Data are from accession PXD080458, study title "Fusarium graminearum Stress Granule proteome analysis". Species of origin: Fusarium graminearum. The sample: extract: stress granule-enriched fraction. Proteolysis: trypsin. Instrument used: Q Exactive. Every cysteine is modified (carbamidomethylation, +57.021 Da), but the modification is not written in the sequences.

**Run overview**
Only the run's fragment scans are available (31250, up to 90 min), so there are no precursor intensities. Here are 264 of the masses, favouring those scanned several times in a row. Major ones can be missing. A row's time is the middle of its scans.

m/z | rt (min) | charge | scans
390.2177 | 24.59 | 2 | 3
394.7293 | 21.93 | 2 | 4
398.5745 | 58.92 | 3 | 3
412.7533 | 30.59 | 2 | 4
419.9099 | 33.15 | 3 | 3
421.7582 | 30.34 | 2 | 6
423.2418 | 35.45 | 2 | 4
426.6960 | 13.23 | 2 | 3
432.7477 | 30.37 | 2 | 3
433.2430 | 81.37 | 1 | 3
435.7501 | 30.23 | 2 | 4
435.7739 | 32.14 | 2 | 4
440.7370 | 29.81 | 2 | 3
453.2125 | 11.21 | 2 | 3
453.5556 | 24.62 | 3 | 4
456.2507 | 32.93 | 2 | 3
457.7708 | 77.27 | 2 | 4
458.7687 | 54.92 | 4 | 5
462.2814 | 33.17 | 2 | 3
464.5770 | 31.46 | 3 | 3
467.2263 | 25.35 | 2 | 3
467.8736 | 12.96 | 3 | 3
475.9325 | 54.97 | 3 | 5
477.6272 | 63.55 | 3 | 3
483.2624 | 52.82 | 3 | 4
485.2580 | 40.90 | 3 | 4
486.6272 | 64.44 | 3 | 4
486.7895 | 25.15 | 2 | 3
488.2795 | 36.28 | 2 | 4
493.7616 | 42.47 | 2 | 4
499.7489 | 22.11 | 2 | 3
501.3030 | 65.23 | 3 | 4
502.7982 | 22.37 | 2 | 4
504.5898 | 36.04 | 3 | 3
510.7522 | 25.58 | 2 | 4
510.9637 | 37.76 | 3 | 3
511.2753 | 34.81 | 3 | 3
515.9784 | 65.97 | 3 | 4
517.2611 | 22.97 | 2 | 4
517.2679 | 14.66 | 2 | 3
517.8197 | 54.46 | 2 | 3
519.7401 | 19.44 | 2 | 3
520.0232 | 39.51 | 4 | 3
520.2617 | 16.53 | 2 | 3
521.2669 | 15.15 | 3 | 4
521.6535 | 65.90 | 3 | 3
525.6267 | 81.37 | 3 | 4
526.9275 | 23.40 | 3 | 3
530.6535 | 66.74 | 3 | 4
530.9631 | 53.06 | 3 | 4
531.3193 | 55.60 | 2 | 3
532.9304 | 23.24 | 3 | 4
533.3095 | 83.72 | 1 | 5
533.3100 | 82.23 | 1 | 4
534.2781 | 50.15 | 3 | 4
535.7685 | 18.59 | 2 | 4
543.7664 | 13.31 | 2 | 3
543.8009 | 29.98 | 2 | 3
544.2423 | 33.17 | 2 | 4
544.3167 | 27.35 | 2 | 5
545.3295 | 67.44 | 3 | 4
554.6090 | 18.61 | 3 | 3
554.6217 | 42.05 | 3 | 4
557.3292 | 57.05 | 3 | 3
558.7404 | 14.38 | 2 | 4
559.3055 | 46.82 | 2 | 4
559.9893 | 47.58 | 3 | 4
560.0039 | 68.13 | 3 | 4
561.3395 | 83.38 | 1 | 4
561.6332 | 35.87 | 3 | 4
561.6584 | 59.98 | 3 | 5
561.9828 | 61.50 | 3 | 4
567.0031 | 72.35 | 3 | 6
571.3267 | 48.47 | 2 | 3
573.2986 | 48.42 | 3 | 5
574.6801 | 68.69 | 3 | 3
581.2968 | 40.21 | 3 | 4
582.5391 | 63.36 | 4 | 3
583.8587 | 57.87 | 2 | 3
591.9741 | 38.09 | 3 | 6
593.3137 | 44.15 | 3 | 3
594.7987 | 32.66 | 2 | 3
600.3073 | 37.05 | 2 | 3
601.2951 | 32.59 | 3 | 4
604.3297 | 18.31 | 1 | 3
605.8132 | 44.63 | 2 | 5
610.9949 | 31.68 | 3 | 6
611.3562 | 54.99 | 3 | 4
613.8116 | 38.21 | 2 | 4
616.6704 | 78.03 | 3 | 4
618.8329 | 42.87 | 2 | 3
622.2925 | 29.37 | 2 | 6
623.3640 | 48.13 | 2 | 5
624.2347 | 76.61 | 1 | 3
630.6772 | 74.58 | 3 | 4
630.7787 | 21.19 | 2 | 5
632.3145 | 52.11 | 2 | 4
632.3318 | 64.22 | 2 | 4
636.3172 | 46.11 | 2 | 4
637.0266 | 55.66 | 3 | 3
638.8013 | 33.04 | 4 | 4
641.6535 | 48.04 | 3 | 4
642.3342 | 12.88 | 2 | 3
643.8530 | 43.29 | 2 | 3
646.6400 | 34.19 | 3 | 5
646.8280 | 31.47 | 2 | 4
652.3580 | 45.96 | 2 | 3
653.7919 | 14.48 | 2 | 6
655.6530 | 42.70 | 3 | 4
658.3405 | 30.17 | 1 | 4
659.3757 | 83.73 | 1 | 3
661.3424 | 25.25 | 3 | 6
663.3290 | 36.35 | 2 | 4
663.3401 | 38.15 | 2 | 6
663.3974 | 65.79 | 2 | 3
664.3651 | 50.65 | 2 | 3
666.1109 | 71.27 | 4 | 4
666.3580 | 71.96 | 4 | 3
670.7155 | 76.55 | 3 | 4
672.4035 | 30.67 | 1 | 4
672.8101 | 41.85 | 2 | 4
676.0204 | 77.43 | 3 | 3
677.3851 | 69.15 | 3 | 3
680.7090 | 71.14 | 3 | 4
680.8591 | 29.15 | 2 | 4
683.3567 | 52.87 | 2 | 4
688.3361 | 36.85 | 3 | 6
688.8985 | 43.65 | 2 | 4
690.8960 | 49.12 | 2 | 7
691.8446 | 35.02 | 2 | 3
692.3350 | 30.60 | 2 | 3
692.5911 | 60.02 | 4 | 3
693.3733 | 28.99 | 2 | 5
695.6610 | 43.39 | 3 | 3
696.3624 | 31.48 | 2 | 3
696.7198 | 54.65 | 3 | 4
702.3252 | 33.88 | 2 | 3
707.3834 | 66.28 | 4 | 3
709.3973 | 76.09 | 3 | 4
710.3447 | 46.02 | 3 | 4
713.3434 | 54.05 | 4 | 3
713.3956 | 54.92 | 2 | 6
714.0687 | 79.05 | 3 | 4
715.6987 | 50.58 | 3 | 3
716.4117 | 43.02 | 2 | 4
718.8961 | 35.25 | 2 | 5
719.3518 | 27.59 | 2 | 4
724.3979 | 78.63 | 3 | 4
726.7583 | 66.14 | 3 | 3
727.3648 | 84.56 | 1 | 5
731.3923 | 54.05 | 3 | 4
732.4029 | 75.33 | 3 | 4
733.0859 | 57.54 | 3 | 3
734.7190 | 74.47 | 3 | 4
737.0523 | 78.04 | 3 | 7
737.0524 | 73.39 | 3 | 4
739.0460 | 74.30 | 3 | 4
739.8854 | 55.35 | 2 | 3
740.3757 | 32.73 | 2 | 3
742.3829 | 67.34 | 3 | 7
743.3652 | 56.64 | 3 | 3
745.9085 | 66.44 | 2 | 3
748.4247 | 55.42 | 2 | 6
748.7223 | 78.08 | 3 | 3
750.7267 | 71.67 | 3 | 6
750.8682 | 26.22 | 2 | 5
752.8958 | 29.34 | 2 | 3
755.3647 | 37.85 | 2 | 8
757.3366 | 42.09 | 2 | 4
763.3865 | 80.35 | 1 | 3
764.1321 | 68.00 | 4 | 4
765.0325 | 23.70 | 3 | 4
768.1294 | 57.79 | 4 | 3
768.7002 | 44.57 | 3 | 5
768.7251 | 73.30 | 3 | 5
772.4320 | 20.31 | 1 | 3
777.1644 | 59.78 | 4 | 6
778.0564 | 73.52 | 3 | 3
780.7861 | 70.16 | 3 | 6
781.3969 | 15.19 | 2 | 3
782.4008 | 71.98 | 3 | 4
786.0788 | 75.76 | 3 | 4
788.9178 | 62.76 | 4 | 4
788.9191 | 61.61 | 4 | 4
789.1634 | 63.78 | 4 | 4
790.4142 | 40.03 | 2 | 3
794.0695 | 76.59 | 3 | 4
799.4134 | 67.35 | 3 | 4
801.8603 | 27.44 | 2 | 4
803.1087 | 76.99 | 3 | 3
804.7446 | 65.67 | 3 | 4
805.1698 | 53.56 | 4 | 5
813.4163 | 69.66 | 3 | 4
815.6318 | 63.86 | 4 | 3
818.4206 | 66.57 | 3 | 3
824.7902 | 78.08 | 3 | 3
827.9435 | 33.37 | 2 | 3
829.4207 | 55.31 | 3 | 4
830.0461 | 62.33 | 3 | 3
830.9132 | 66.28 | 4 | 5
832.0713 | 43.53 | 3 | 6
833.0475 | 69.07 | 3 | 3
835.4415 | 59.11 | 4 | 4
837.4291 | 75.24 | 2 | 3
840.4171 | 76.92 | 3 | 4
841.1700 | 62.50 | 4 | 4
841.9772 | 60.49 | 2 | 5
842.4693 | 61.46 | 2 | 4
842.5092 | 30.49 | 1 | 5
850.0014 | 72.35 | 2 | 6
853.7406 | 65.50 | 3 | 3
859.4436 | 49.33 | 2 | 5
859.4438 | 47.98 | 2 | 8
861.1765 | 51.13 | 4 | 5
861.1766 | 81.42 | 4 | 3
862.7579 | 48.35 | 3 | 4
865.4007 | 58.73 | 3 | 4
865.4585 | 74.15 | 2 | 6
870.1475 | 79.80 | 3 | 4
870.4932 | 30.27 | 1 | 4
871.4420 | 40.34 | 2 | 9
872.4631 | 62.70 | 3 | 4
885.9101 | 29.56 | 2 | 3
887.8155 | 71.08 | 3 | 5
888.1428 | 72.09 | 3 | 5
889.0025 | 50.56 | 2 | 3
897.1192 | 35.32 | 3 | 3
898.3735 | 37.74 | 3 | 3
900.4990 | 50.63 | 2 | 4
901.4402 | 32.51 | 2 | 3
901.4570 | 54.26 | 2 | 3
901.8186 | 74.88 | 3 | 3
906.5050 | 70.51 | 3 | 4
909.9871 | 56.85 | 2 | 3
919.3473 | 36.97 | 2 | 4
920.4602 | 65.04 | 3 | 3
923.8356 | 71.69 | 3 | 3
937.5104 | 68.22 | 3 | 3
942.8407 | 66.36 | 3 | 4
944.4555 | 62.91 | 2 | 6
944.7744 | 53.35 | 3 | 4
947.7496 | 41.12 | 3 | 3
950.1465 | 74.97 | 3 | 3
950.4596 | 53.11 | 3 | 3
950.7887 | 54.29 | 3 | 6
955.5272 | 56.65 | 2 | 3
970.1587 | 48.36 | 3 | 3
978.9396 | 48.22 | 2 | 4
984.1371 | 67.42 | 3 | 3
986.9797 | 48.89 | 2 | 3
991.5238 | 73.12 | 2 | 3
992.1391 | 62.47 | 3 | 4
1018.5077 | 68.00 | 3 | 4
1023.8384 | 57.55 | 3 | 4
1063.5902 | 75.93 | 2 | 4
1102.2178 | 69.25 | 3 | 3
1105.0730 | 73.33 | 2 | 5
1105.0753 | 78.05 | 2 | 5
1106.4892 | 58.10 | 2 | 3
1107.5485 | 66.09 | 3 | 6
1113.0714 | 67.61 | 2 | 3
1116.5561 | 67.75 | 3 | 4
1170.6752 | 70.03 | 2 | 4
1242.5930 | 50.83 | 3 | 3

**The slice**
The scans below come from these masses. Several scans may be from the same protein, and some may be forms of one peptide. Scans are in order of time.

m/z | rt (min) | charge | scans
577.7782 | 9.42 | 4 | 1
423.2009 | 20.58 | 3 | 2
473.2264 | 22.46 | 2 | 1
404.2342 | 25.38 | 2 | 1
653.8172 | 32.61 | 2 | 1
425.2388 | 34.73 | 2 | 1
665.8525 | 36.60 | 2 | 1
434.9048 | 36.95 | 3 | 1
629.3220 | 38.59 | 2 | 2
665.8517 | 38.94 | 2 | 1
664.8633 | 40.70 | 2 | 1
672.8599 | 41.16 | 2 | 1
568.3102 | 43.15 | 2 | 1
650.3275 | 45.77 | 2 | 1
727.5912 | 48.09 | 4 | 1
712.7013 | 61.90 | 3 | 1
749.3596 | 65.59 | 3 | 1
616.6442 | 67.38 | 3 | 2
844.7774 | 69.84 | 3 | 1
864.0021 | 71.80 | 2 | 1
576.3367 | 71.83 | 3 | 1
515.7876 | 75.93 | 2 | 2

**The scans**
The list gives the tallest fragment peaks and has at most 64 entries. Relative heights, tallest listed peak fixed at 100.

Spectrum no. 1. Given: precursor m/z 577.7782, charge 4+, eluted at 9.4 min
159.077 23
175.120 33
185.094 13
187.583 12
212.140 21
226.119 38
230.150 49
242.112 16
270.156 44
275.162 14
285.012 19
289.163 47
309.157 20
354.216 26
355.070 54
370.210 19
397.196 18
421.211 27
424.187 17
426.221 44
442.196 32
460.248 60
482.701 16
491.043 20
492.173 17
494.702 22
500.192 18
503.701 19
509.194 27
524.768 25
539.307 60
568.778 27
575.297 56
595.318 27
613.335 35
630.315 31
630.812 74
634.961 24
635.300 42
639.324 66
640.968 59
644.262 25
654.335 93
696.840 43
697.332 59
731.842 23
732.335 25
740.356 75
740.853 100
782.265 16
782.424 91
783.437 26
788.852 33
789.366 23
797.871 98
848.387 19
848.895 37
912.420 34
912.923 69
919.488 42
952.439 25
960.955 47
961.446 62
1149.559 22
Likeliest peptide: GTTKPGATDSDQTEHKDIHNR
Estimated confidence: confident, 99%
Peak annotations:
m/z 175.120: y1
m/z 289.163: y2
m/z 426.221: y3
m/z 539.307: y4
m/z 270.156: y4++
m/z 654.335: y5
m/z 782.424: y6
m/z 919.488: y7
m/z 460.248: y7++
m/z 524.768: y8++
m/z 575.297: y9++
m/z 639.324: y10++
m/z 696.840: y11++
m/z 740.356: y12++
m/z 797.871: y13++
m/z 848.387: y14++
m/z 912.420: y16++
m/z 960.955: y17++
m/z 640.968: y17+++
m/z 159.077: b2
m/z 613.335: b7
m/z 630.315: y10-H2O++
m/z 630.812: y10-NH3++
m/z 731.842: y12-NH3++
m/z 788.852: y13-H2O++
m/z 789.366: y13-NH3++
m/z 952.439: y17-NH3++
m/z 242.112: b3-H2O
m/z 370.210: b4-H2O
m/z 595.318: b7-H2O
m/z 212.140: TK-H2O internal
m/z 226.119: PGA internal
m/z 230.150: TK internal
m/z 354.216: KPGA internal
m/z 442.196: PGATD internal
m/z 740.853: y12++ isotope
m/z 848.895: y14++ isotope
m/z 912.923: y16++ isotope

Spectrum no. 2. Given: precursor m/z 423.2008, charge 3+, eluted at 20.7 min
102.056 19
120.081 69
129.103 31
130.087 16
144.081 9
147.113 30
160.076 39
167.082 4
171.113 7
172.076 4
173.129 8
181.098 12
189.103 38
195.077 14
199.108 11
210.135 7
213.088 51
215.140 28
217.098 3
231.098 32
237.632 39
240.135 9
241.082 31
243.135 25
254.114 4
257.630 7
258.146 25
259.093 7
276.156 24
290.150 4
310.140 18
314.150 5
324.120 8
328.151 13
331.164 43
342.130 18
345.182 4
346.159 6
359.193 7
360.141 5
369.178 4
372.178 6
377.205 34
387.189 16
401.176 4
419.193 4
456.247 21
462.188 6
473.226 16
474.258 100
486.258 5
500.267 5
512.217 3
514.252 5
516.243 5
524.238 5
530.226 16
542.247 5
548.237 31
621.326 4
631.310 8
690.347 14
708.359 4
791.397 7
Likeliest peptide: unidentified

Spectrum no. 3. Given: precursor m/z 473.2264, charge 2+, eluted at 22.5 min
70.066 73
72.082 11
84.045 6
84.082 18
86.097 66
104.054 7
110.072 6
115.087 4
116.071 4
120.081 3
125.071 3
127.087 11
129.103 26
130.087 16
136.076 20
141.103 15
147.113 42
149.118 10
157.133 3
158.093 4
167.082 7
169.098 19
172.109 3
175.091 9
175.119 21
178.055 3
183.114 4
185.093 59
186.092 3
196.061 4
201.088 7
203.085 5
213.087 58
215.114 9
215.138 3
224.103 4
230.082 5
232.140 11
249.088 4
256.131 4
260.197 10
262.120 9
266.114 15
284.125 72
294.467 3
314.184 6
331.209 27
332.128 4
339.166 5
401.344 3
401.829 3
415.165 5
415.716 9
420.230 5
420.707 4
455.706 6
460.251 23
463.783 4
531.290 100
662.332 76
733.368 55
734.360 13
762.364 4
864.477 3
Likeliest peptide: DPAMAEVGR
Estimated confidence: confident, 99%
Peak annotations:
m/z 175.119: y1
m/z 232.140: y2
m/z 331.209: y3
m/z 460.251: y4
m/z 531.290: y5
m/z 662.332: y6
m/z 733.368: y7
m/z 415.716: y8++
m/z 213.087: b2
m/z 284.125: b3
m/z 415.165: b4
m/z 158.093: y1-NH3
m/z 215.114: y2-NH3
m/z 314.184: y3-NH3
m/z 266.114: b3-H2O
m/z 185.093: a2
m/z 256.131: a3
m/z 141.103: PA-CO internal
m/z 169.098: PA internal
m/z 175.091: AM-CO internal
m/z 201.088: AE internal
m/z 203.085: AM internal
m/z 332.128: MAE internal
m/z 70.066: imm. P
m/z 72.082: imm. V
m/z 84.045: imm. E-H2O
m/z 104.054: imm. M

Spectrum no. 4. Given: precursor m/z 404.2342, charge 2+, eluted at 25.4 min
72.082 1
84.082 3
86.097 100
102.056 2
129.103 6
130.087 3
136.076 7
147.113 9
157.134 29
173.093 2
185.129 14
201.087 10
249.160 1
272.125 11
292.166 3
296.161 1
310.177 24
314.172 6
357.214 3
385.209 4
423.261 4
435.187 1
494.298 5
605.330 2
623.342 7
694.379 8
Likeliest peptide: LAEAIYK
Estimated confidence: confident, 99%
Peak annotations:
m/z 147.113: y1
m/z 310.177: y2
m/z 423.261: y3
m/z 494.298: y4
m/z 623.342: y5
m/z 694.379: y6
m/z 185.129: b2
m/z 314.172: b3
m/z 385.209: b4
m/z 129.103: y1-H2O
m/z 130.087: y1-NH3
m/z 292.166: y2-H2O
m/z 605.330: y5-H2O
m/z 296.161: b3-H2O
m/z 157.134: a2
m/z 357.214: a4
m/z 173.093: AE-CO internal
m/z 201.087: AE internal
m/z 272.125: AEA internal
m/z 84.082: imm. K-NH3
m/z 86.097: imm. L/I
m/z 102.056: imm. E
m/z 136.076: imm. Y

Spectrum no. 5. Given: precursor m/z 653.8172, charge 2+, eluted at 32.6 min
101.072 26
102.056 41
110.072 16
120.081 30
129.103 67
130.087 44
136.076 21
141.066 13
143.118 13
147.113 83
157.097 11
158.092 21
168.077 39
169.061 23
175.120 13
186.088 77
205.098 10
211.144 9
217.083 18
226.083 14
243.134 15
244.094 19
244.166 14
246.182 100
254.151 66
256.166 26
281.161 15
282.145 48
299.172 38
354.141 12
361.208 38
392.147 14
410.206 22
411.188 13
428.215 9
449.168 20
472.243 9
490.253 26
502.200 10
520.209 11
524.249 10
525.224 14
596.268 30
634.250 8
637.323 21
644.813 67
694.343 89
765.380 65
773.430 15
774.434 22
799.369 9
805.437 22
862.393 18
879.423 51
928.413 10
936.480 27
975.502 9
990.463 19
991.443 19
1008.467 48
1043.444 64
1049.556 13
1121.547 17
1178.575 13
Likeliest peptide: QGIENAGFEDVK
Estimated confidence: confident, 99%
Peak annotations:
m/z 147.113: y1
m/z 246.182: y2
m/z 361.208: y3
m/z 490.253: y4
m/z 637.323: y5
m/z 694.343: y6
m/z 765.380: y7
m/z 879.423: y8
m/z 1008.467: y9
m/z 1121.547: y10
m/z 1178.575: y11
m/z 186.088: b2
m/z 299.172: b3
m/z 428.215: b4
m/z 129.103: y1-H2O
m/z 130.087: y1-NH3
m/z 472.243: y4-H2O
m/z 862.393: y8-NH3
m/z 990.463: y9-H2O
m/z 991.443: y9-NH3
m/z 168.077: b2-H2O
m/z 169.061: b2-NH3
m/z 281.161: b3-H2O
m/z 282.145: b3-NH3
m/z 410.206: b4-H2O
m/z 411.188: b4-NH3
m/z 524.249: b5-H2O
m/z 596.268: b6-NH3
m/z 799.369: b8-H2O
m/z 928.413: b9-H2O
m/z 1043.444: b10-H2O
m/z 101.072: a1
m/z 158.092: a2
m/z 644.813: precursor-H2O++
m/z 205.098: GF internal
m/z 226.083: EN-H2O internal
m/z 243.134: IE internal
m/z 244.094: EN internal
m/z 392.147: FED internal
m/z 449.168: GFED internal
m/z 102.056: imm. E
m/z 120.081: imm. F

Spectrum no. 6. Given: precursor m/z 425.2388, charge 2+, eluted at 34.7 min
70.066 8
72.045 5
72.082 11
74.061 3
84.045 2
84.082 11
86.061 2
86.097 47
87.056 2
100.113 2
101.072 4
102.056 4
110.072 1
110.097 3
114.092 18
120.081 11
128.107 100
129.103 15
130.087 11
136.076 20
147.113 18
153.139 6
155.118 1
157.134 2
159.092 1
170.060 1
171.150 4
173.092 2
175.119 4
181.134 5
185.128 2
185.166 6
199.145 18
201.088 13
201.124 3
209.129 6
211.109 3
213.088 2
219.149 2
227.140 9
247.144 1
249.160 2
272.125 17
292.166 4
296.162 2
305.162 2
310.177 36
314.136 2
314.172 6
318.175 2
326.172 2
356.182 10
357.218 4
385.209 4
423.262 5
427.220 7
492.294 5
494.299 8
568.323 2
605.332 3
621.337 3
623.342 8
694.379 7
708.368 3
Against scan 4, this peptide measures about 42.01 Da heavier. Shared peaks include scan 4's y1, y2, y3, y4, y5 and y6. Moved by the same mass: scan 4's b2 to 227.140, b3 to 356.182, b4 to 427.220.
Likeliest peptide: (+42.01)-LAEAIYK
Estimated confidence: probable, 90%
Peak annotations:
m/z 147.113: y1
m/z 310.177: y2
m/z 423.262: y3
m/z 494.299: y4
m/z 623.342: y5
m/z 694.379: y6
m/z 227.140: b2
m/z 356.182: b3
m/z 427.220: b4
m/z 129.103: y1-H2O
m/z 130.087: y1-NH3
m/z 292.166: y2-H2O
m/z 605.332: y5-H2O
m/z 209.129: b2-H2O
m/z 128.107: a1
m/z 199.145: a2
m/z 157.134: AI-CO internal
m/z 173.092: AE-CO internal
m/z 185.128: AI internal
m/z 201.088: AE internal
m/z 272.125: AEA internal
m/z 296.162: EAI-H2O internal
m/z 314.172: EAI internal
m/z 385.209: AEAI internal
m/z 84.045: imm. E-H2O
m/z 84.082: imm. K-NH3
m/z 86.097: imm. L/I
m/z 102.056: imm. E
m/z 136.076: imm. Y

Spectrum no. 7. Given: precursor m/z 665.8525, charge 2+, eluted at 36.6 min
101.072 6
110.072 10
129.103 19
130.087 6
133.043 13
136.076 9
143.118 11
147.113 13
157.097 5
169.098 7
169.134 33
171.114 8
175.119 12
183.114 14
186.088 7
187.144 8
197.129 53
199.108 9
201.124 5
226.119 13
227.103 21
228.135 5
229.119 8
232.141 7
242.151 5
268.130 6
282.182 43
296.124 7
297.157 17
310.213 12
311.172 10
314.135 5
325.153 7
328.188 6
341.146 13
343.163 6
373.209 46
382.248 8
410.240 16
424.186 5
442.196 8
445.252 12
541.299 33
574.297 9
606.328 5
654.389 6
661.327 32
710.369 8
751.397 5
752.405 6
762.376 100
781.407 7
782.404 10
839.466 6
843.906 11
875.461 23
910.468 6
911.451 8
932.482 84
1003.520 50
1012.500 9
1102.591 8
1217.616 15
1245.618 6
Likeliest peptide: IS(+27.99)VAGITSENVGR
Estimated confidence: probable, 85%
Peak annotations:
m/z 175.119: y1
m/z 232.141: y2
m/z 445.252: y4
m/z 574.297: y5
m/z 661.327: y6
m/z 762.376: y7
m/z 875.461: y8
m/z 932.482: y9
m/z 1003.520: y10
m/z 1102.591: y11
m/z 1217.616: y12
m/z 229.119: b2
m/z 328.188: b3
m/z 201.124: a2
m/z 228.135: VAG internal
m/z 242.151: AGI internal
m/z 325.153: ENV-H2O internal
m/z 343.163: ENV internal

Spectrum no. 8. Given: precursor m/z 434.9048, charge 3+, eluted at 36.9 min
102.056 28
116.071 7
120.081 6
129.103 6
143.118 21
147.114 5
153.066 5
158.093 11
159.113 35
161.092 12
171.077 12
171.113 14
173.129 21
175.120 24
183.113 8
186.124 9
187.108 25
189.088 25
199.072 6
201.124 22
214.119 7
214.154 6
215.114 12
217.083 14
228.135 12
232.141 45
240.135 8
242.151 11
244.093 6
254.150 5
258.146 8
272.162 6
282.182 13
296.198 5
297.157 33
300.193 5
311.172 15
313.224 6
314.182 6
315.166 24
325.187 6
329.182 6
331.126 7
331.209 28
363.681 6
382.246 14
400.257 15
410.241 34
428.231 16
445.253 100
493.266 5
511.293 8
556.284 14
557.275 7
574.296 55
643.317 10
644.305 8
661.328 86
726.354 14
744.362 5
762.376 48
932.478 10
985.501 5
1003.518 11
Compared with scan 7, the neutral mass is about 28.00 Da lighter. Recurring here: scan 7's y1, y2, y4, y5, y6, y7, y9 and y10. Moved by the same mass: scan 7's b2 to 201.124, b3 to 300.193.
Likeliest peptide: ISVAGITSENVGR
Estimated confidence: confident, 99%
Peak annotations:
m/z 175.120: y1
m/z 232.141: y2
m/z 331.209: y3
m/z 445.253: y4
m/z 574.296: y5
m/z 661.328: y6
m/z 762.376: y7
m/z 932.478: y9
m/z 1003.518: y10
m/z 201.124: b2
m/z 300.193: b3
m/z 158.093: y1-NH3
m/z 215.114: y2-NH3
m/z 314.182: y3-NH3
m/z 428.231: y4-NH3
m/z 556.284: y5-H2O
m/z 557.275: y5-NH3
m/z 643.317: y6-H2O
m/z 644.305: y6-NH3
m/z 744.362: y7-H2O
m/z 985.501: y10-H2O
m/z 183.113: b2-H2O
m/z 282.182: b3-H2O
m/z 410.241: b5-H2O
m/z 173.129: a2
m/z 143.118: VA-CO internal
m/z 159.113: SV-CO internal
m/z 161.092: TS-CO internal
m/z 171.077: TS-H2O internal
m/z 171.113: VA internal
m/z 186.124: NV-CO internal
m/z 187.108: SV internal
m/z 189.088: TS internal
m/z 199.072: SE-H2O internal
m/z 214.119: NV internal
m/z 217.083: SE internal
m/z 228.135: VAG internal
m/z 240.135: SVA-H2O internal
m/z 242.151: AGI internal
m/z 244.093: EN internal
m/z 254.150: GIT-H2O internal
m/z 258.146: SVA internal
m/z 272.162: GIT internal
m/z 315.166: SVAG internal
m/z 331.126: SEN internal
m/z 102.056: imm. E

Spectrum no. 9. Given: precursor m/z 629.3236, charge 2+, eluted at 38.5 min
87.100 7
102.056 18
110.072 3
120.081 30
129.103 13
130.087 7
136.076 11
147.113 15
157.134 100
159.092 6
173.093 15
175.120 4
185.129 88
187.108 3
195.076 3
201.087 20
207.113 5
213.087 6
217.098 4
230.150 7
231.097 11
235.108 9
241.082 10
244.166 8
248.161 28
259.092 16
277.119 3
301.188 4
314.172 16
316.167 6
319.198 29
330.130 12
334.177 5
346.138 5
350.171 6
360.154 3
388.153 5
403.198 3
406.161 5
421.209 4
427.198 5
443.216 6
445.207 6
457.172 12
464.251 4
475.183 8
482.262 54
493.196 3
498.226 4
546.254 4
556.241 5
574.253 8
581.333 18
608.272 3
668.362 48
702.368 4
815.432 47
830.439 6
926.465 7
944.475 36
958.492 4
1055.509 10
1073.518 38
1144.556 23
Likeliest peptide: LAEEFSVYATK
Estimated confidence: confident, 99%
Peak annotations:
m/z 147.113: y1
m/z 248.161: y2
m/z 319.198: y3
m/z 482.262: y4
m/z 581.333: y5
m/z 668.362: y6
m/z 815.432: y7
m/z 944.475: y8
m/z 1073.518: y9
m/z 1144.556: y10
m/z 185.129: b2
m/z 314.172: b3
m/z 443.216: b4
m/z 129.103: y1-H2O
m/z 130.087: y1-NH3
m/z 230.150: y2-H2O
m/z 301.188: y3-H2O
m/z 464.251: y4-H2O
m/z 926.465: y8-H2O
m/z 1055.509: y9-H2O
m/z 157.134: a2
m/z 173.093: AT internal
m/z 187.108: SV internal
m/z 201.087: AE internal
m/z 207.113: FS-CO internal
m/z 217.098: FS-H2O internal
m/z 231.097: EE-CO internal
m/z 235.108: FS internal
m/z 241.082: EE-H2O internal
m/z 259.092: EE internal
m/z 277.119: EF internal
m/z 316.167: FSV-H2O internal
m/z 330.130: AEE internal
m/z 334.177: FSV internal
m/z 350.171: SVY internal
m/z 388.153: EEF-H2O internal
m/z 406.161: EEF internal
m/z 421.209: SVYA internal
m/z 493.196: EEFS internal
m/z 102.056: imm. E
m/z 120.081: imm. F
m/z 136.076: imm. Y

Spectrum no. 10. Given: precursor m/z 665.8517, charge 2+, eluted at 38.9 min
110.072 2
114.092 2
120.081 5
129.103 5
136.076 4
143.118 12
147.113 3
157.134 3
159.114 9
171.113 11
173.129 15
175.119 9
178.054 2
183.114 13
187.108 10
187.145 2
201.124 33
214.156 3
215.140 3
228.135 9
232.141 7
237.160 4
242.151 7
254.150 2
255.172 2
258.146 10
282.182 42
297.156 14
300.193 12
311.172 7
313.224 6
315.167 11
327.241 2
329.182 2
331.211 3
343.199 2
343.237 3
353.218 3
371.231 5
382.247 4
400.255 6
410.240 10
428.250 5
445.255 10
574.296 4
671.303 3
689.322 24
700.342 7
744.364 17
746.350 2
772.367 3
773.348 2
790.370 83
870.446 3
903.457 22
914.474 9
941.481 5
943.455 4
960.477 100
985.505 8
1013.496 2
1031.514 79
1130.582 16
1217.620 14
The same precursor as scan 7, but 2 min later. A modification may sit on another residue here, which would move the fragments between the two sites. Recurring here: scan 7's y1, y2, y4, y5 and y12.
Likeliest peptide: ISVAGITS(+27.99)ENVGR
Estimated confidence: probable, 90%
Peak annotations:
m/z 175.119: y1
m/z 232.141: y2
m/z 331.211: y3
m/z 445.255: y4
m/z 574.296: y5
m/z 689.322: y6
m/z 790.370: y7
m/z 903.457: y8
m/z 960.477: y9
m/z 1031.514: y10
m/z 1130.582: y11
m/z 1217.620: y12
m/z 201.124: b2
m/z 300.193: b3
m/z 371.231: b4
m/z 428.250: b5
m/z 772.367: y7-H2O
m/z 773.348: y7-NH3
m/z 943.455: y9-NH3
m/z 1013.496: y10-H2O
m/z 183.114: b2-H2O
m/z 282.182: b3-H2O
m/z 353.218: b4-H2O
m/z 410.240: b5-H2O
m/z 173.129: a2
m/z 343.237: a4
m/z 400.255: a5
m/z 143.118: VA-CO internal
m/z 159.114: SV-CO internal
m/z 171.113: VA internal
m/z 187.108: SV internal
m/z 187.145: IT-CO internal
m/z 215.140: IT internal
m/z 228.135: VAG internal
m/z 242.151: AGI internal
m/z 258.146: SVA internal
m/z 315.167: SVAG internal
m/z 343.199: AGIT internal

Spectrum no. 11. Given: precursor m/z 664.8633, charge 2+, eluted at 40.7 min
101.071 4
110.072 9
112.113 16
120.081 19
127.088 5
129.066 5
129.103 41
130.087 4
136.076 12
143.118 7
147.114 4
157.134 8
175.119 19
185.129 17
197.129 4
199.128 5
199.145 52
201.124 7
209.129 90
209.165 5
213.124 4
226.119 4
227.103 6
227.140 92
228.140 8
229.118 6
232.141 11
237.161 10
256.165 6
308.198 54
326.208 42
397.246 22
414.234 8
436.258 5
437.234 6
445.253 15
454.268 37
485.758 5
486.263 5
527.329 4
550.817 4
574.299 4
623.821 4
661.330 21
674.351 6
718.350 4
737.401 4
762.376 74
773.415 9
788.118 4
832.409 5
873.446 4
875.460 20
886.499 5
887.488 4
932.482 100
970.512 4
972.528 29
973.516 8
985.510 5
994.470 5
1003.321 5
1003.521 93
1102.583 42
Against scan 8, this peptide measures about 26.02 Da heavier. Recurring here: scan 8's y1, y2, y4, y5, y6, y7, y9 and y10. Shifted by that mass: that scan's b2 to 227.140, b3 to 326.208.
Likeliest peptide: (+26.02)-ISVAGITSENVGR
Estimated confidence: probable, 90%
Peak annotations:
m/z 175.119: y1
m/z 232.141: y2
m/z 445.253: y4
m/z 574.299: y5
m/z 661.330: y6
m/z 762.376: y7
m/z 875.460: y8
m/z 932.482: y9
m/z 1003.521: y10
m/z 1102.583: y11
m/z 227.140: b2
m/z 326.208: b3
m/z 397.246: b4
m/z 454.268: b5
m/z 985.510: y10-H2O
m/z 209.129: b2-H2O
m/z 308.198: b3-H2O
m/z 436.258: b5-H2O
m/z 112.113: a1
m/z 199.145: a2
m/z 101.071: AG-CO internal
m/z 129.066: AG internal

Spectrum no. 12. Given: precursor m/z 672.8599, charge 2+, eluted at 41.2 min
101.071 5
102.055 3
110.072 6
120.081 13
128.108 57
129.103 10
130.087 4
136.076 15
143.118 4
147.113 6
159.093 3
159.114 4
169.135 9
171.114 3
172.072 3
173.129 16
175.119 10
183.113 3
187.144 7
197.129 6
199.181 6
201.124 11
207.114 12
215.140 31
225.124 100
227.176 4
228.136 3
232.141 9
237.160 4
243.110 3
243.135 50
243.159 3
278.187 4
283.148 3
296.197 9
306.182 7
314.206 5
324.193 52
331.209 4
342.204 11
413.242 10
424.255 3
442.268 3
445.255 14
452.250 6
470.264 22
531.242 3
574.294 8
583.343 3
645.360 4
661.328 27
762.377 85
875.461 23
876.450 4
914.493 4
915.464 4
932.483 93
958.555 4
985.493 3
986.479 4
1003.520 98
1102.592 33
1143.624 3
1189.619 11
Against scan 8, this peptide measures about 42.01 Da heavier. Shared peaks include that scan's y2, y3, y4, y5, y6, y7, y9 and y10. Moved by the same mass: scan 8's b2 to 243.135, b3 to 342.204.
Likeliest peptide: (+42.01)-ISVAGITSENVGR
Estimated confidence: probable, 85%
Peak annotations:
m/z 175.119: y1
m/z 232.141: y2
m/z 331.209: y3
m/z 445.255: y4
m/z 574.294: y5
m/z 661.328: y6
m/z 762.377: y7
m/z 875.461: y8
m/z 932.483: y9
m/z 1003.520: y10
m/z 1102.592: y11
m/z 1189.619: y12
m/z 243.135: b2
m/z 342.204: b3
m/z 413.242: b4
m/z 470.264: b5
m/z 583.343: b6
m/z 915.464: y9-NH3
m/z 225.124: b2-H2O
m/z 324.193: b3-H2O
m/z 452.250: b5-H2O
m/z 128.108: a1
m/z 215.140: a2
m/z 314.206: a3
m/z 442.268: a5
m/z 143.118: VA-CO internal
m/z 171.114: VA internal
m/z 228.136: VAG internal
m/z 102.055: imm. E

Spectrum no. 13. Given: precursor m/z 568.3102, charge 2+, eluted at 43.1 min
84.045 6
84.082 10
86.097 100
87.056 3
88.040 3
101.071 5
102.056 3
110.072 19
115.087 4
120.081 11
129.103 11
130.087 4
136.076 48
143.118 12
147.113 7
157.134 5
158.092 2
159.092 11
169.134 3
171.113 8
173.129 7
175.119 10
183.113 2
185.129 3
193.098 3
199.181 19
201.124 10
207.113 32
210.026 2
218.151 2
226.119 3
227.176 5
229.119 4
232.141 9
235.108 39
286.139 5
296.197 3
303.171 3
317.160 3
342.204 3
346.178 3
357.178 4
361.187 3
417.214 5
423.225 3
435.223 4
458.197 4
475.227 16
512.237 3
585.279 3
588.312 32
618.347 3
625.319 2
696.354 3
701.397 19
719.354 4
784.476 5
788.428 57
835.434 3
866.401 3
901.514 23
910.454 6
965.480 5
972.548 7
Likeliest peptide: YAISILNEGR
Estimated confidence: confident, 99%
Peak annotations:
m/z 175.119: y1
m/z 232.141: y2
m/z 361.187: y3
m/z 475.227: y4
m/z 588.312: y5
m/z 701.397: y6
m/z 788.428: y7
m/z 901.514: y8
m/z 972.548: y9
m/z 235.108: b2
m/z 435.223: b4
m/z 158.092: y1-NH3
m/z 458.197: y4-NH3
m/z 417.214: b4-H2O
m/z 207.113: a2
m/z 157.134: AI-CO internal
m/z 173.129: IS-CO internal
m/z 183.113: IS-H2O internal
m/z 185.129: AI internal
m/z 199.181: IL-CO internal
m/z 201.124: IS internal
m/z 227.176: IL internal
m/z 357.178: LNE internal
m/z 84.045: imm. E-H2O
m/z 86.097: imm. L/I
m/z 87.056: imm. N
m/z 102.056: imm. E
m/z 136.076: imm. Y

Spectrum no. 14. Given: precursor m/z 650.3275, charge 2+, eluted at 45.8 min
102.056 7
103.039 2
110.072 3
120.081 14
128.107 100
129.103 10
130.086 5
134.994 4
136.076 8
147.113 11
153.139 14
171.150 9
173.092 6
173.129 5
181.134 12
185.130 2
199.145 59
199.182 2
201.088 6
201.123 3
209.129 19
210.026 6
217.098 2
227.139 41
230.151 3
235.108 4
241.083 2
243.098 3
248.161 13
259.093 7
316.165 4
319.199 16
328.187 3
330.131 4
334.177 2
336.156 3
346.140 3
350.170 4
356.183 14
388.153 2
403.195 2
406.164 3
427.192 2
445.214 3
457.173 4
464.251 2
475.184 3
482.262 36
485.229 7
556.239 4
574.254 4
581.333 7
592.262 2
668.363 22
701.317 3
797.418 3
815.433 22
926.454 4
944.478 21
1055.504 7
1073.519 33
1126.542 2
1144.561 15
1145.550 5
Relative to scan 9, this peptide measures about 42.01 Da heavier. Recurring here: scan 9's y3, y4, y5, y6, y7, y8, y9 and y10. Moved by the same mass: that scan's b2 to 227.139, b3 to 356.183, b4 to 485.229.
Likeliest peptide: (+42.01)-LAEEFSVYATK
Estimated confidence: probable, 85%
Peak annotations:
m/z 147.113: y1
m/z 248.161: y2
m/z 319.199: y3
m/z 482.262: y4
m/z 581.333: y5
m/z 668.363: y6
m/z 815.433: y7
m/z 944.478: y8
m/z 1073.519: y9
m/z 1144.561: y10
m/z 227.139: b2
m/z 356.183: b3
m/z 485.229: b4
m/z 129.103: y1-H2O
m/z 130.086: y1-NH3
m/z 230.151: y2-H2O
m/z 464.251: y4-H2O
m/z 797.418: y7-H2O
m/z 1055.504: y9-H2O
m/z 1126.542: y10-H2O
m/z 209.129: b2-H2O
m/z 701.317: b6-H2O
m/z 128.107: a1
m/z 199.145: a2
m/z 328.187: a3
m/z 173.092: AT internal
m/z 201.088: AE internal
m/z 217.098: FS-H2O internal
m/z 235.108: FS internal
m/z 241.083: EE-H2O internal
m/z 259.093: EE internal
m/z 316.165: FSV-H2O internal
m/z 330.131: AEE internal
m/z 334.177: FSV internal
m/z 336.156: YAT internal
m/z 350.170: SVY internal
m/z 388.153: EEF-H2O internal
m/z 406.164: EEF internal
m/z 102.056: imm. E
m/z 120.081: imm. F
m/z 136.076: imm. Y

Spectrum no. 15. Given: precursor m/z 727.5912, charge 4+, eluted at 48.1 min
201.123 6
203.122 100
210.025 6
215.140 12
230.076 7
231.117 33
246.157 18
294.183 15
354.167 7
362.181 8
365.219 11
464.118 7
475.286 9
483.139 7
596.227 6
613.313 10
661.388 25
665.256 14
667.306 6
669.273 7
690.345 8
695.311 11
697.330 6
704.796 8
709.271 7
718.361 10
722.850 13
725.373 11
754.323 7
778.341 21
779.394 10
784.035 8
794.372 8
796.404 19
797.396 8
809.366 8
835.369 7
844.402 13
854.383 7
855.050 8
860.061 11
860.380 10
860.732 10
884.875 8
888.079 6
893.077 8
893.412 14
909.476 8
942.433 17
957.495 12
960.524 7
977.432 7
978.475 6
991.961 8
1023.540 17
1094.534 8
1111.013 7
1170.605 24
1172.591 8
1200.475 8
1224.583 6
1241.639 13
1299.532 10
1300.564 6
Likeliest peptide: MVVNDGATHVTDSSDHAFNLATQMAFK
Estimated confidence: confident, 99%
Peak annotations:
m/z 294.183: y2
m/z 365.219: y3
m/z 725.373: y6
m/z 796.404: y7
m/z 909.476: y8
m/z 1023.540: y9
m/z 1170.605: y10
m/z 1241.639: y11
m/z 942.433: y17++
m/z 991.961: y18++
m/z 1111.013: y20++
m/z 860.061: y24+++
m/z 893.077: y25+++
m/z 231.117: b2
m/z 860.380: b17-H2O++
m/z 203.122: a2
m/z 201.123: VT internal
m/z 230.076: ND internal
m/z 893.412: y25+++ isotope

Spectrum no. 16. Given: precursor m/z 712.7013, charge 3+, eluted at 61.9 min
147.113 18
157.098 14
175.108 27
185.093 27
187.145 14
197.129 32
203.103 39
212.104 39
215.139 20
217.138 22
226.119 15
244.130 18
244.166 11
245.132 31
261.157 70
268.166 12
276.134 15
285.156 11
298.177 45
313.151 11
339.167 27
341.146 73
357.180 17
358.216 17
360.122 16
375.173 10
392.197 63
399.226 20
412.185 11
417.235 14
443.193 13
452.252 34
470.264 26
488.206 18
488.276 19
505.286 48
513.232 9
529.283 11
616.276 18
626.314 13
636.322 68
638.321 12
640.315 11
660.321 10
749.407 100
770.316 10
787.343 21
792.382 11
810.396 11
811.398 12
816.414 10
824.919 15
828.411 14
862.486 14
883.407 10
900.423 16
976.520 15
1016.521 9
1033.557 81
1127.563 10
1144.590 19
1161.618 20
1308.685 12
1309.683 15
Likeliest peptide: TTITAPNEFQGNILMLMNK
Estimated confidence: confident, 99%
Peak annotations:
m/z 147.113: y1
m/z 261.157: y2
m/z 392.197: y3
m/z 505.286: y4
m/z 636.322: y5
m/z 749.407: y6
m/z 862.486: y7
m/z 1033.557: y9
m/z 1161.618: y10
m/z 1308.685: y11
m/z 824.919: y14++
m/z 203.103: b2
m/z 417.235: b4
m/z 488.276: b5
m/z 828.411: b8
m/z 244.130: y2-NH3
m/z 375.173: y3-NH3
m/z 1016.521: y9-NH3
m/z 1144.590: y10-NH3
m/z 185.093: b2-H2O
m/z 298.177: b3-H2O
m/z 399.226: b4-H2O
m/z 470.264: b5-H2O
m/z 810.396: b8-H2O
m/z 175.108: a2
m/z 187.145: TI-CO internal
m/z 197.129: TI-H2O internal
m/z 212.104: PN internal
m/z 215.139: TI internal
m/z 217.138: LM-CO internal
m/z 245.132: LM internal
m/z 276.134: FQ internal
m/z 285.156: GNI internal
m/z 341.146: PNE internal
m/z 358.216: ILM internal
m/z 412.185: APNE internal
m/z 616.276: PNEFQ internal
m/z 1309.683: y11 isotope

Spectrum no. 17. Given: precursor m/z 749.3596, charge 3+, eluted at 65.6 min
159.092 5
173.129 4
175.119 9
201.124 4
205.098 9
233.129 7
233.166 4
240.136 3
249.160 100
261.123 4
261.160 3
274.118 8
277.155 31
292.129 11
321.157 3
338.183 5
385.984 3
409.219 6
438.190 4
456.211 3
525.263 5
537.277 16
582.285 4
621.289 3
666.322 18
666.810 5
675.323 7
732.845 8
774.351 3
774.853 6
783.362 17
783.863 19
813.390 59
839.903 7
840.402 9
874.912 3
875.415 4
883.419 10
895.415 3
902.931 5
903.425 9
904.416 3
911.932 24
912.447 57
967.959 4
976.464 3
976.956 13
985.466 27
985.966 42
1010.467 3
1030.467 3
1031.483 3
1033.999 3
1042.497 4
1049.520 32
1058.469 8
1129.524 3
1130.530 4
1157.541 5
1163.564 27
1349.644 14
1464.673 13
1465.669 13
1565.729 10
Likeliest peptide: YLFGSLTDWNHVFEQAYR
Estimated confidence: confident, 99%
Peak annotations:
m/z 175.119: y1
m/z 338.183: y2
m/z 409.219: y3
m/z 537.277: y4
m/z 666.322: y5
m/z 813.390: y6
m/z 1049.520: y8
m/z 525.263: y8++
m/z 1163.564: y9
m/z 582.285: y9++
m/z 1349.644: y10
m/z 675.323: y10++
m/z 1464.673: y11
m/z 732.845: y11++
m/z 1565.729: y12
m/z 783.362: y12++
m/z 839.903: y13++
m/z 883.419: y14++
m/z 911.932: y15++
m/z 985.466: y16++
m/z 277.155: b2
m/z 321.157: y2-NH3
m/z 666.810: y10-NH3++
m/z 774.351: y12-H2O++
m/z 774.853: y12-NH3++
m/z 874.912: y14-NH3++
m/z 902.931: y15-H2O++
m/z 903.425: y15-NH3++
m/z 976.464: y16-H2O++
m/z 976.956: y16-NH3++
m/z 249.160: a2
m/z 173.129: SL-CO internal
m/z 201.124: SL internal
m/z 205.098: FG internal
m/z 233.166: LF-CO internal
m/z 261.160: LF internal
m/z 274.118: FGS-H2O internal
m/z 292.129: FGS internal
m/z 438.190: WNH internal
m/z 159.092: imm. W
m/z 783.863: y12++ isotope
m/z 840.402: y13++ isotope
m/z 875.415: y14-NH3++ isotope
m/z 985.966: y16++ isotope
m/z 1465.669: y11 isotope

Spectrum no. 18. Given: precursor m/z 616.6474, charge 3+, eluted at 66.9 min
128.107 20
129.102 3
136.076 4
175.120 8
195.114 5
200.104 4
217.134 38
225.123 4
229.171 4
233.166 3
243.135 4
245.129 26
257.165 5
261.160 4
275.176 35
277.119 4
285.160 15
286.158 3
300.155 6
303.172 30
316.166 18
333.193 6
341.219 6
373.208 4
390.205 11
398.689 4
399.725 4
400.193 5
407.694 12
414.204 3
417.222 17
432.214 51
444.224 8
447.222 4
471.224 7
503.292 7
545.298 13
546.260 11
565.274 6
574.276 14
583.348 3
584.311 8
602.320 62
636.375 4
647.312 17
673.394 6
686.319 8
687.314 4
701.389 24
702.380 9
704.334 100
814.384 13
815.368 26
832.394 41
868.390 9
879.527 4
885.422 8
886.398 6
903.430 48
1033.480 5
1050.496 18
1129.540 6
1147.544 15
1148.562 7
Likeliest peptide: unknown

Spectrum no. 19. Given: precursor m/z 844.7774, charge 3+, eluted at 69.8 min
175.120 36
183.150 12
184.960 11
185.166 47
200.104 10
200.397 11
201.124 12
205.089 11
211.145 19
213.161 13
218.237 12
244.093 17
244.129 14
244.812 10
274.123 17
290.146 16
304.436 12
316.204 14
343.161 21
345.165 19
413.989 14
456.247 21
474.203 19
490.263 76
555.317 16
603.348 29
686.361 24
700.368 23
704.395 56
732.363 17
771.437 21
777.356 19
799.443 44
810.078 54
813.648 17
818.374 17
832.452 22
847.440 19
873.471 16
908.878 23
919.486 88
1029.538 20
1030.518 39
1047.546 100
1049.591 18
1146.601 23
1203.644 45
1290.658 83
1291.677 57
Likeliest peptide: VLDGAVMILCAVSGVQSQTITVDR
Estimated confidence: confident, 99%
Peak annotations:
m/z 175.120: y1
m/z 290.146: y2
m/z 490.263: y4
m/z 603.348: y5
m/z 704.395: y6
m/z 832.452: y7
m/z 919.486: y8
m/z 1047.546: y9
m/z 1146.601: y10
m/z 1203.644: y11
m/z 1290.658: y12
m/z 213.161: b2
m/z 456.247: b5
m/z 555.317: b6
m/z 686.361: b7
m/z 799.443: b8
m/z 1029.538: y9-H2O
m/z 1030.518: y9-NH3
m/z 185.166: a2
m/z 201.124: TV internal
m/z 244.093: DGA internal
m/z 244.129: VSG internal
m/z 274.123: LC internal
m/z 343.161: DGAV internal

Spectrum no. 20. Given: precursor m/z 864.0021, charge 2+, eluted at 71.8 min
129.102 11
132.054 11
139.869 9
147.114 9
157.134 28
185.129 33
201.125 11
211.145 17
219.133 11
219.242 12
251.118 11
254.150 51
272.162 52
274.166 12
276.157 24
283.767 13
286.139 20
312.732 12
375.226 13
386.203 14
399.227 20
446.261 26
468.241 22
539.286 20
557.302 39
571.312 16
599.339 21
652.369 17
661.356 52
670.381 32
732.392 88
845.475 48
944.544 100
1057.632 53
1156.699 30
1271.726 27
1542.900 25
Likeliest peptide: AISLADVIVLAGSAAVEK
Estimated confidence: confident, 99%
Peak annotations:
m/z 147.114: y1
m/z 276.157: y2
m/z 375.226: y3
m/z 446.261: y4
m/z 661.356: y7
m/z 732.392: y8
m/z 845.475: y9
m/z 944.544: y10
m/z 1057.632: y11
m/z 1156.699: y12
m/z 1271.726: y13
m/z 185.129: b2
m/z 272.162: b3
m/z 571.312: b6
m/z 670.381: b7
m/z 129.102: y1-H2O
m/z 254.150: b3-H2O
m/z 652.369: b7-H2O
m/z 157.134: a2
m/z 201.125: IS internal
m/z 286.139: ADV internal
m/z 399.227: LADV internal

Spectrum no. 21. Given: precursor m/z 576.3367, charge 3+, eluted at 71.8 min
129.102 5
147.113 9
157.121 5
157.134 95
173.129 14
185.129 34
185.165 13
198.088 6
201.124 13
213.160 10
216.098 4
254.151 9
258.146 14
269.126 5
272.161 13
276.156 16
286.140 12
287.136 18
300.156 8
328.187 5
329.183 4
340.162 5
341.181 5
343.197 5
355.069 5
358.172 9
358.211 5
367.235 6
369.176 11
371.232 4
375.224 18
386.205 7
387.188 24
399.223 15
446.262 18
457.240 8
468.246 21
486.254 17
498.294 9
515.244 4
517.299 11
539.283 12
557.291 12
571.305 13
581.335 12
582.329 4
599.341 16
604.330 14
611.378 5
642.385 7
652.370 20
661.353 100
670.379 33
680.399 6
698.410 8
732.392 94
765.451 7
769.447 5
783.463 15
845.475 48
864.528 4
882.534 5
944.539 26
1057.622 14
Same neutral mass as scan 20, in a different charge state and at about the same time. Recurring here: scan 20's y2, y3, y4, y7, y8, y9, y10 and y11.
Likeliest peptide: AISLADVIVLAGSAAVEK
Estimated confidence: confident, 99%
Peak annotations:
m/z 147.113: y1
m/z 276.156: y2
m/z 375.224: y3
m/z 446.262: y4
m/z 517.299: y5
m/z 604.330: y6
m/z 661.353: y7
m/z 732.392: y8
m/z 845.475: y9
m/z 944.539: y10
m/z 1057.622: y11
m/z 185.129: b2
m/z 272.161: b3
m/z 571.305: b6
m/z 670.379: b7
m/z 783.463: b8
m/z 882.534: b9
m/z 129.102: y1-H2O
m/z 258.146: y2-H2O
m/z 254.151: b3-H2O
m/z 367.235: b4-H2O
m/z 652.370: b7-H2O
m/z 765.451: b8-H2O
m/z 864.528: b9-H2O
m/z 157.134: a2
m/z 642.385: a7
m/z 173.129: IS-CO internal
m/z 185.165: VI-CO internal
m/z 198.088: AGS-H2O internal
m/z 201.124: IS internal
m/z 213.160: VI internal
m/z 216.098: AGS internal
m/z 286.140: ADV internal
m/z 287.136: AGSA internal
m/z 300.156: LAD internal
m/z 328.187: DVI internal
m/z 329.183: LAGS internal
m/z 387.188: SLAD internal
m/z 399.223: LADV internal

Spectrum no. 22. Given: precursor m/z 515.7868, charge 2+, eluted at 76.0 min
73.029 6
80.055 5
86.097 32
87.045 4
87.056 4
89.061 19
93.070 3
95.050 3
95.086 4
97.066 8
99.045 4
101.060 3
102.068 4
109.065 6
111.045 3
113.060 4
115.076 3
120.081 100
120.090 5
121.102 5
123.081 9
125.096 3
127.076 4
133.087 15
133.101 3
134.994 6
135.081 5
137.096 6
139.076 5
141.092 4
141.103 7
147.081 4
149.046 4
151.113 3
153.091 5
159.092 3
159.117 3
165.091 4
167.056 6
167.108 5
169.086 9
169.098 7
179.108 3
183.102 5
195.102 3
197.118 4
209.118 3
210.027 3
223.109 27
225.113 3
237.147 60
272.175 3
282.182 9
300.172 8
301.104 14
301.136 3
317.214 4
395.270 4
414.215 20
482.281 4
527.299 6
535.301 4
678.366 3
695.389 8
Likeliest peptide: not identified

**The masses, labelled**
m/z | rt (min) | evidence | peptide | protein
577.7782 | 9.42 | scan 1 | GTTKPGATDSDQTEHKDIHNR | Catalase-peroxidase (I1RGU6)
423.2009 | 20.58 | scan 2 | unknown | -
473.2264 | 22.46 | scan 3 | DPAMAEVGR | Uncharacterized protein (A0A4V6J8F3)
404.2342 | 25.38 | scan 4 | LAEAIYK | Aspartate aminotransferase (A0A4U9FAG3)
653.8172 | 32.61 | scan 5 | QGIENAGFEDVK | Uncharacterized protein (A0A4V6J8F3)
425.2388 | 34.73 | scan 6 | (+42.01)-LAEAIYK | Aspartate aminotransferase (A0A4U9FAG3)
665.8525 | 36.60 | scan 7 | IS(+27.99)VAGITSENVGR | Aspartate aminotransferase (A0A4U9FAG3)
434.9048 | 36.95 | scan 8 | ISVAGITSENVGR | Aspartate aminotransferase (A0A4U9FAG3)
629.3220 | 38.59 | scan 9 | LAEEFSVYATK | Aspartate aminotransferase (A0A4U9FAG3)
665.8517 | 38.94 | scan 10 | ISVAGITS(+27.99)ENVGR | Aspartate aminotransferase (A0A4U9FAG3)
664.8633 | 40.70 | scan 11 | (+26.02)-ISVAGITSENVGR | Aspartate aminotransferase (A0A4U9FAG3)
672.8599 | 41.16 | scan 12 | (+42.01)-ISVAGITSENVGR | Aspartate aminotransferase (A0A4U9FAG3)
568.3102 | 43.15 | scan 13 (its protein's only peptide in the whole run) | YAISILNEGR | Short/branched chain specific acyl-CoA dehydrogenase, mitochondrial (A0A2H3FGY8) (rests on one peptide)
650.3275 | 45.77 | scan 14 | (+42.01)-LAEEFSVYATK | Aspartate aminotransferase (A0A4U9FAG3)
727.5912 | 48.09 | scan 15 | MVVNDGATHVTDSSDHAFNLATQMAFK | MEF1
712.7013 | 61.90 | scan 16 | TTITAPNEFQGNILMLMNK | MEF1
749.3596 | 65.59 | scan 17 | YLFGSLTDWNHVFEQAYR | Uncharacterized protein (A0A4V6J8F3)
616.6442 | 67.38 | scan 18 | unknown | -
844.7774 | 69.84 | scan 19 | VLDGAVMILCAVSGVQSQTITVDR | MEF1
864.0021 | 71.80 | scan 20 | AISLADVIVLAGSAAVEK | Catalase-peroxidase (I1RGU6)
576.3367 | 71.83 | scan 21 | AISLADVIVLAGSAAVEK | Catalase-peroxidase (I1RGU6)
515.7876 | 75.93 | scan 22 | unknown | -

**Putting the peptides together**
- Scans 1, 20 and 21: 2 peptides of Catalase-peroxidase (FG02974.1, I1RGU6, Gibberella zeae). These scans cover residues 246-266 and 587-604 of its 801 residues.
- Scans 3, 5 and 17: 3 peptides of Uncharacterized protein (MDCFG202_LOCUS228541, A0A4V6J8F3, Gibberella zeae). These scans cover residues 179-196, 252-263 and 277-285 of its 345 residues.
- Scans 4, 6, 7, 8, 9, 10, 11, 12 and 14: 3 peptides of Aspartate aminotransferase (FUG_LOCUS296850, A0A4U9FAG3, Gibberella zeae). These scans cover residues 386-396 and 400-419 of its 422 residues.
- Scans 15, 16 and 19: 3 peptides of Elongation factor G, mitochondrial (MEF1, A0A2H3FWJ0, Gibberella zeae). These scans cover residues 693-716, 1157-1183 and 1200-1218 of its 1293 residues.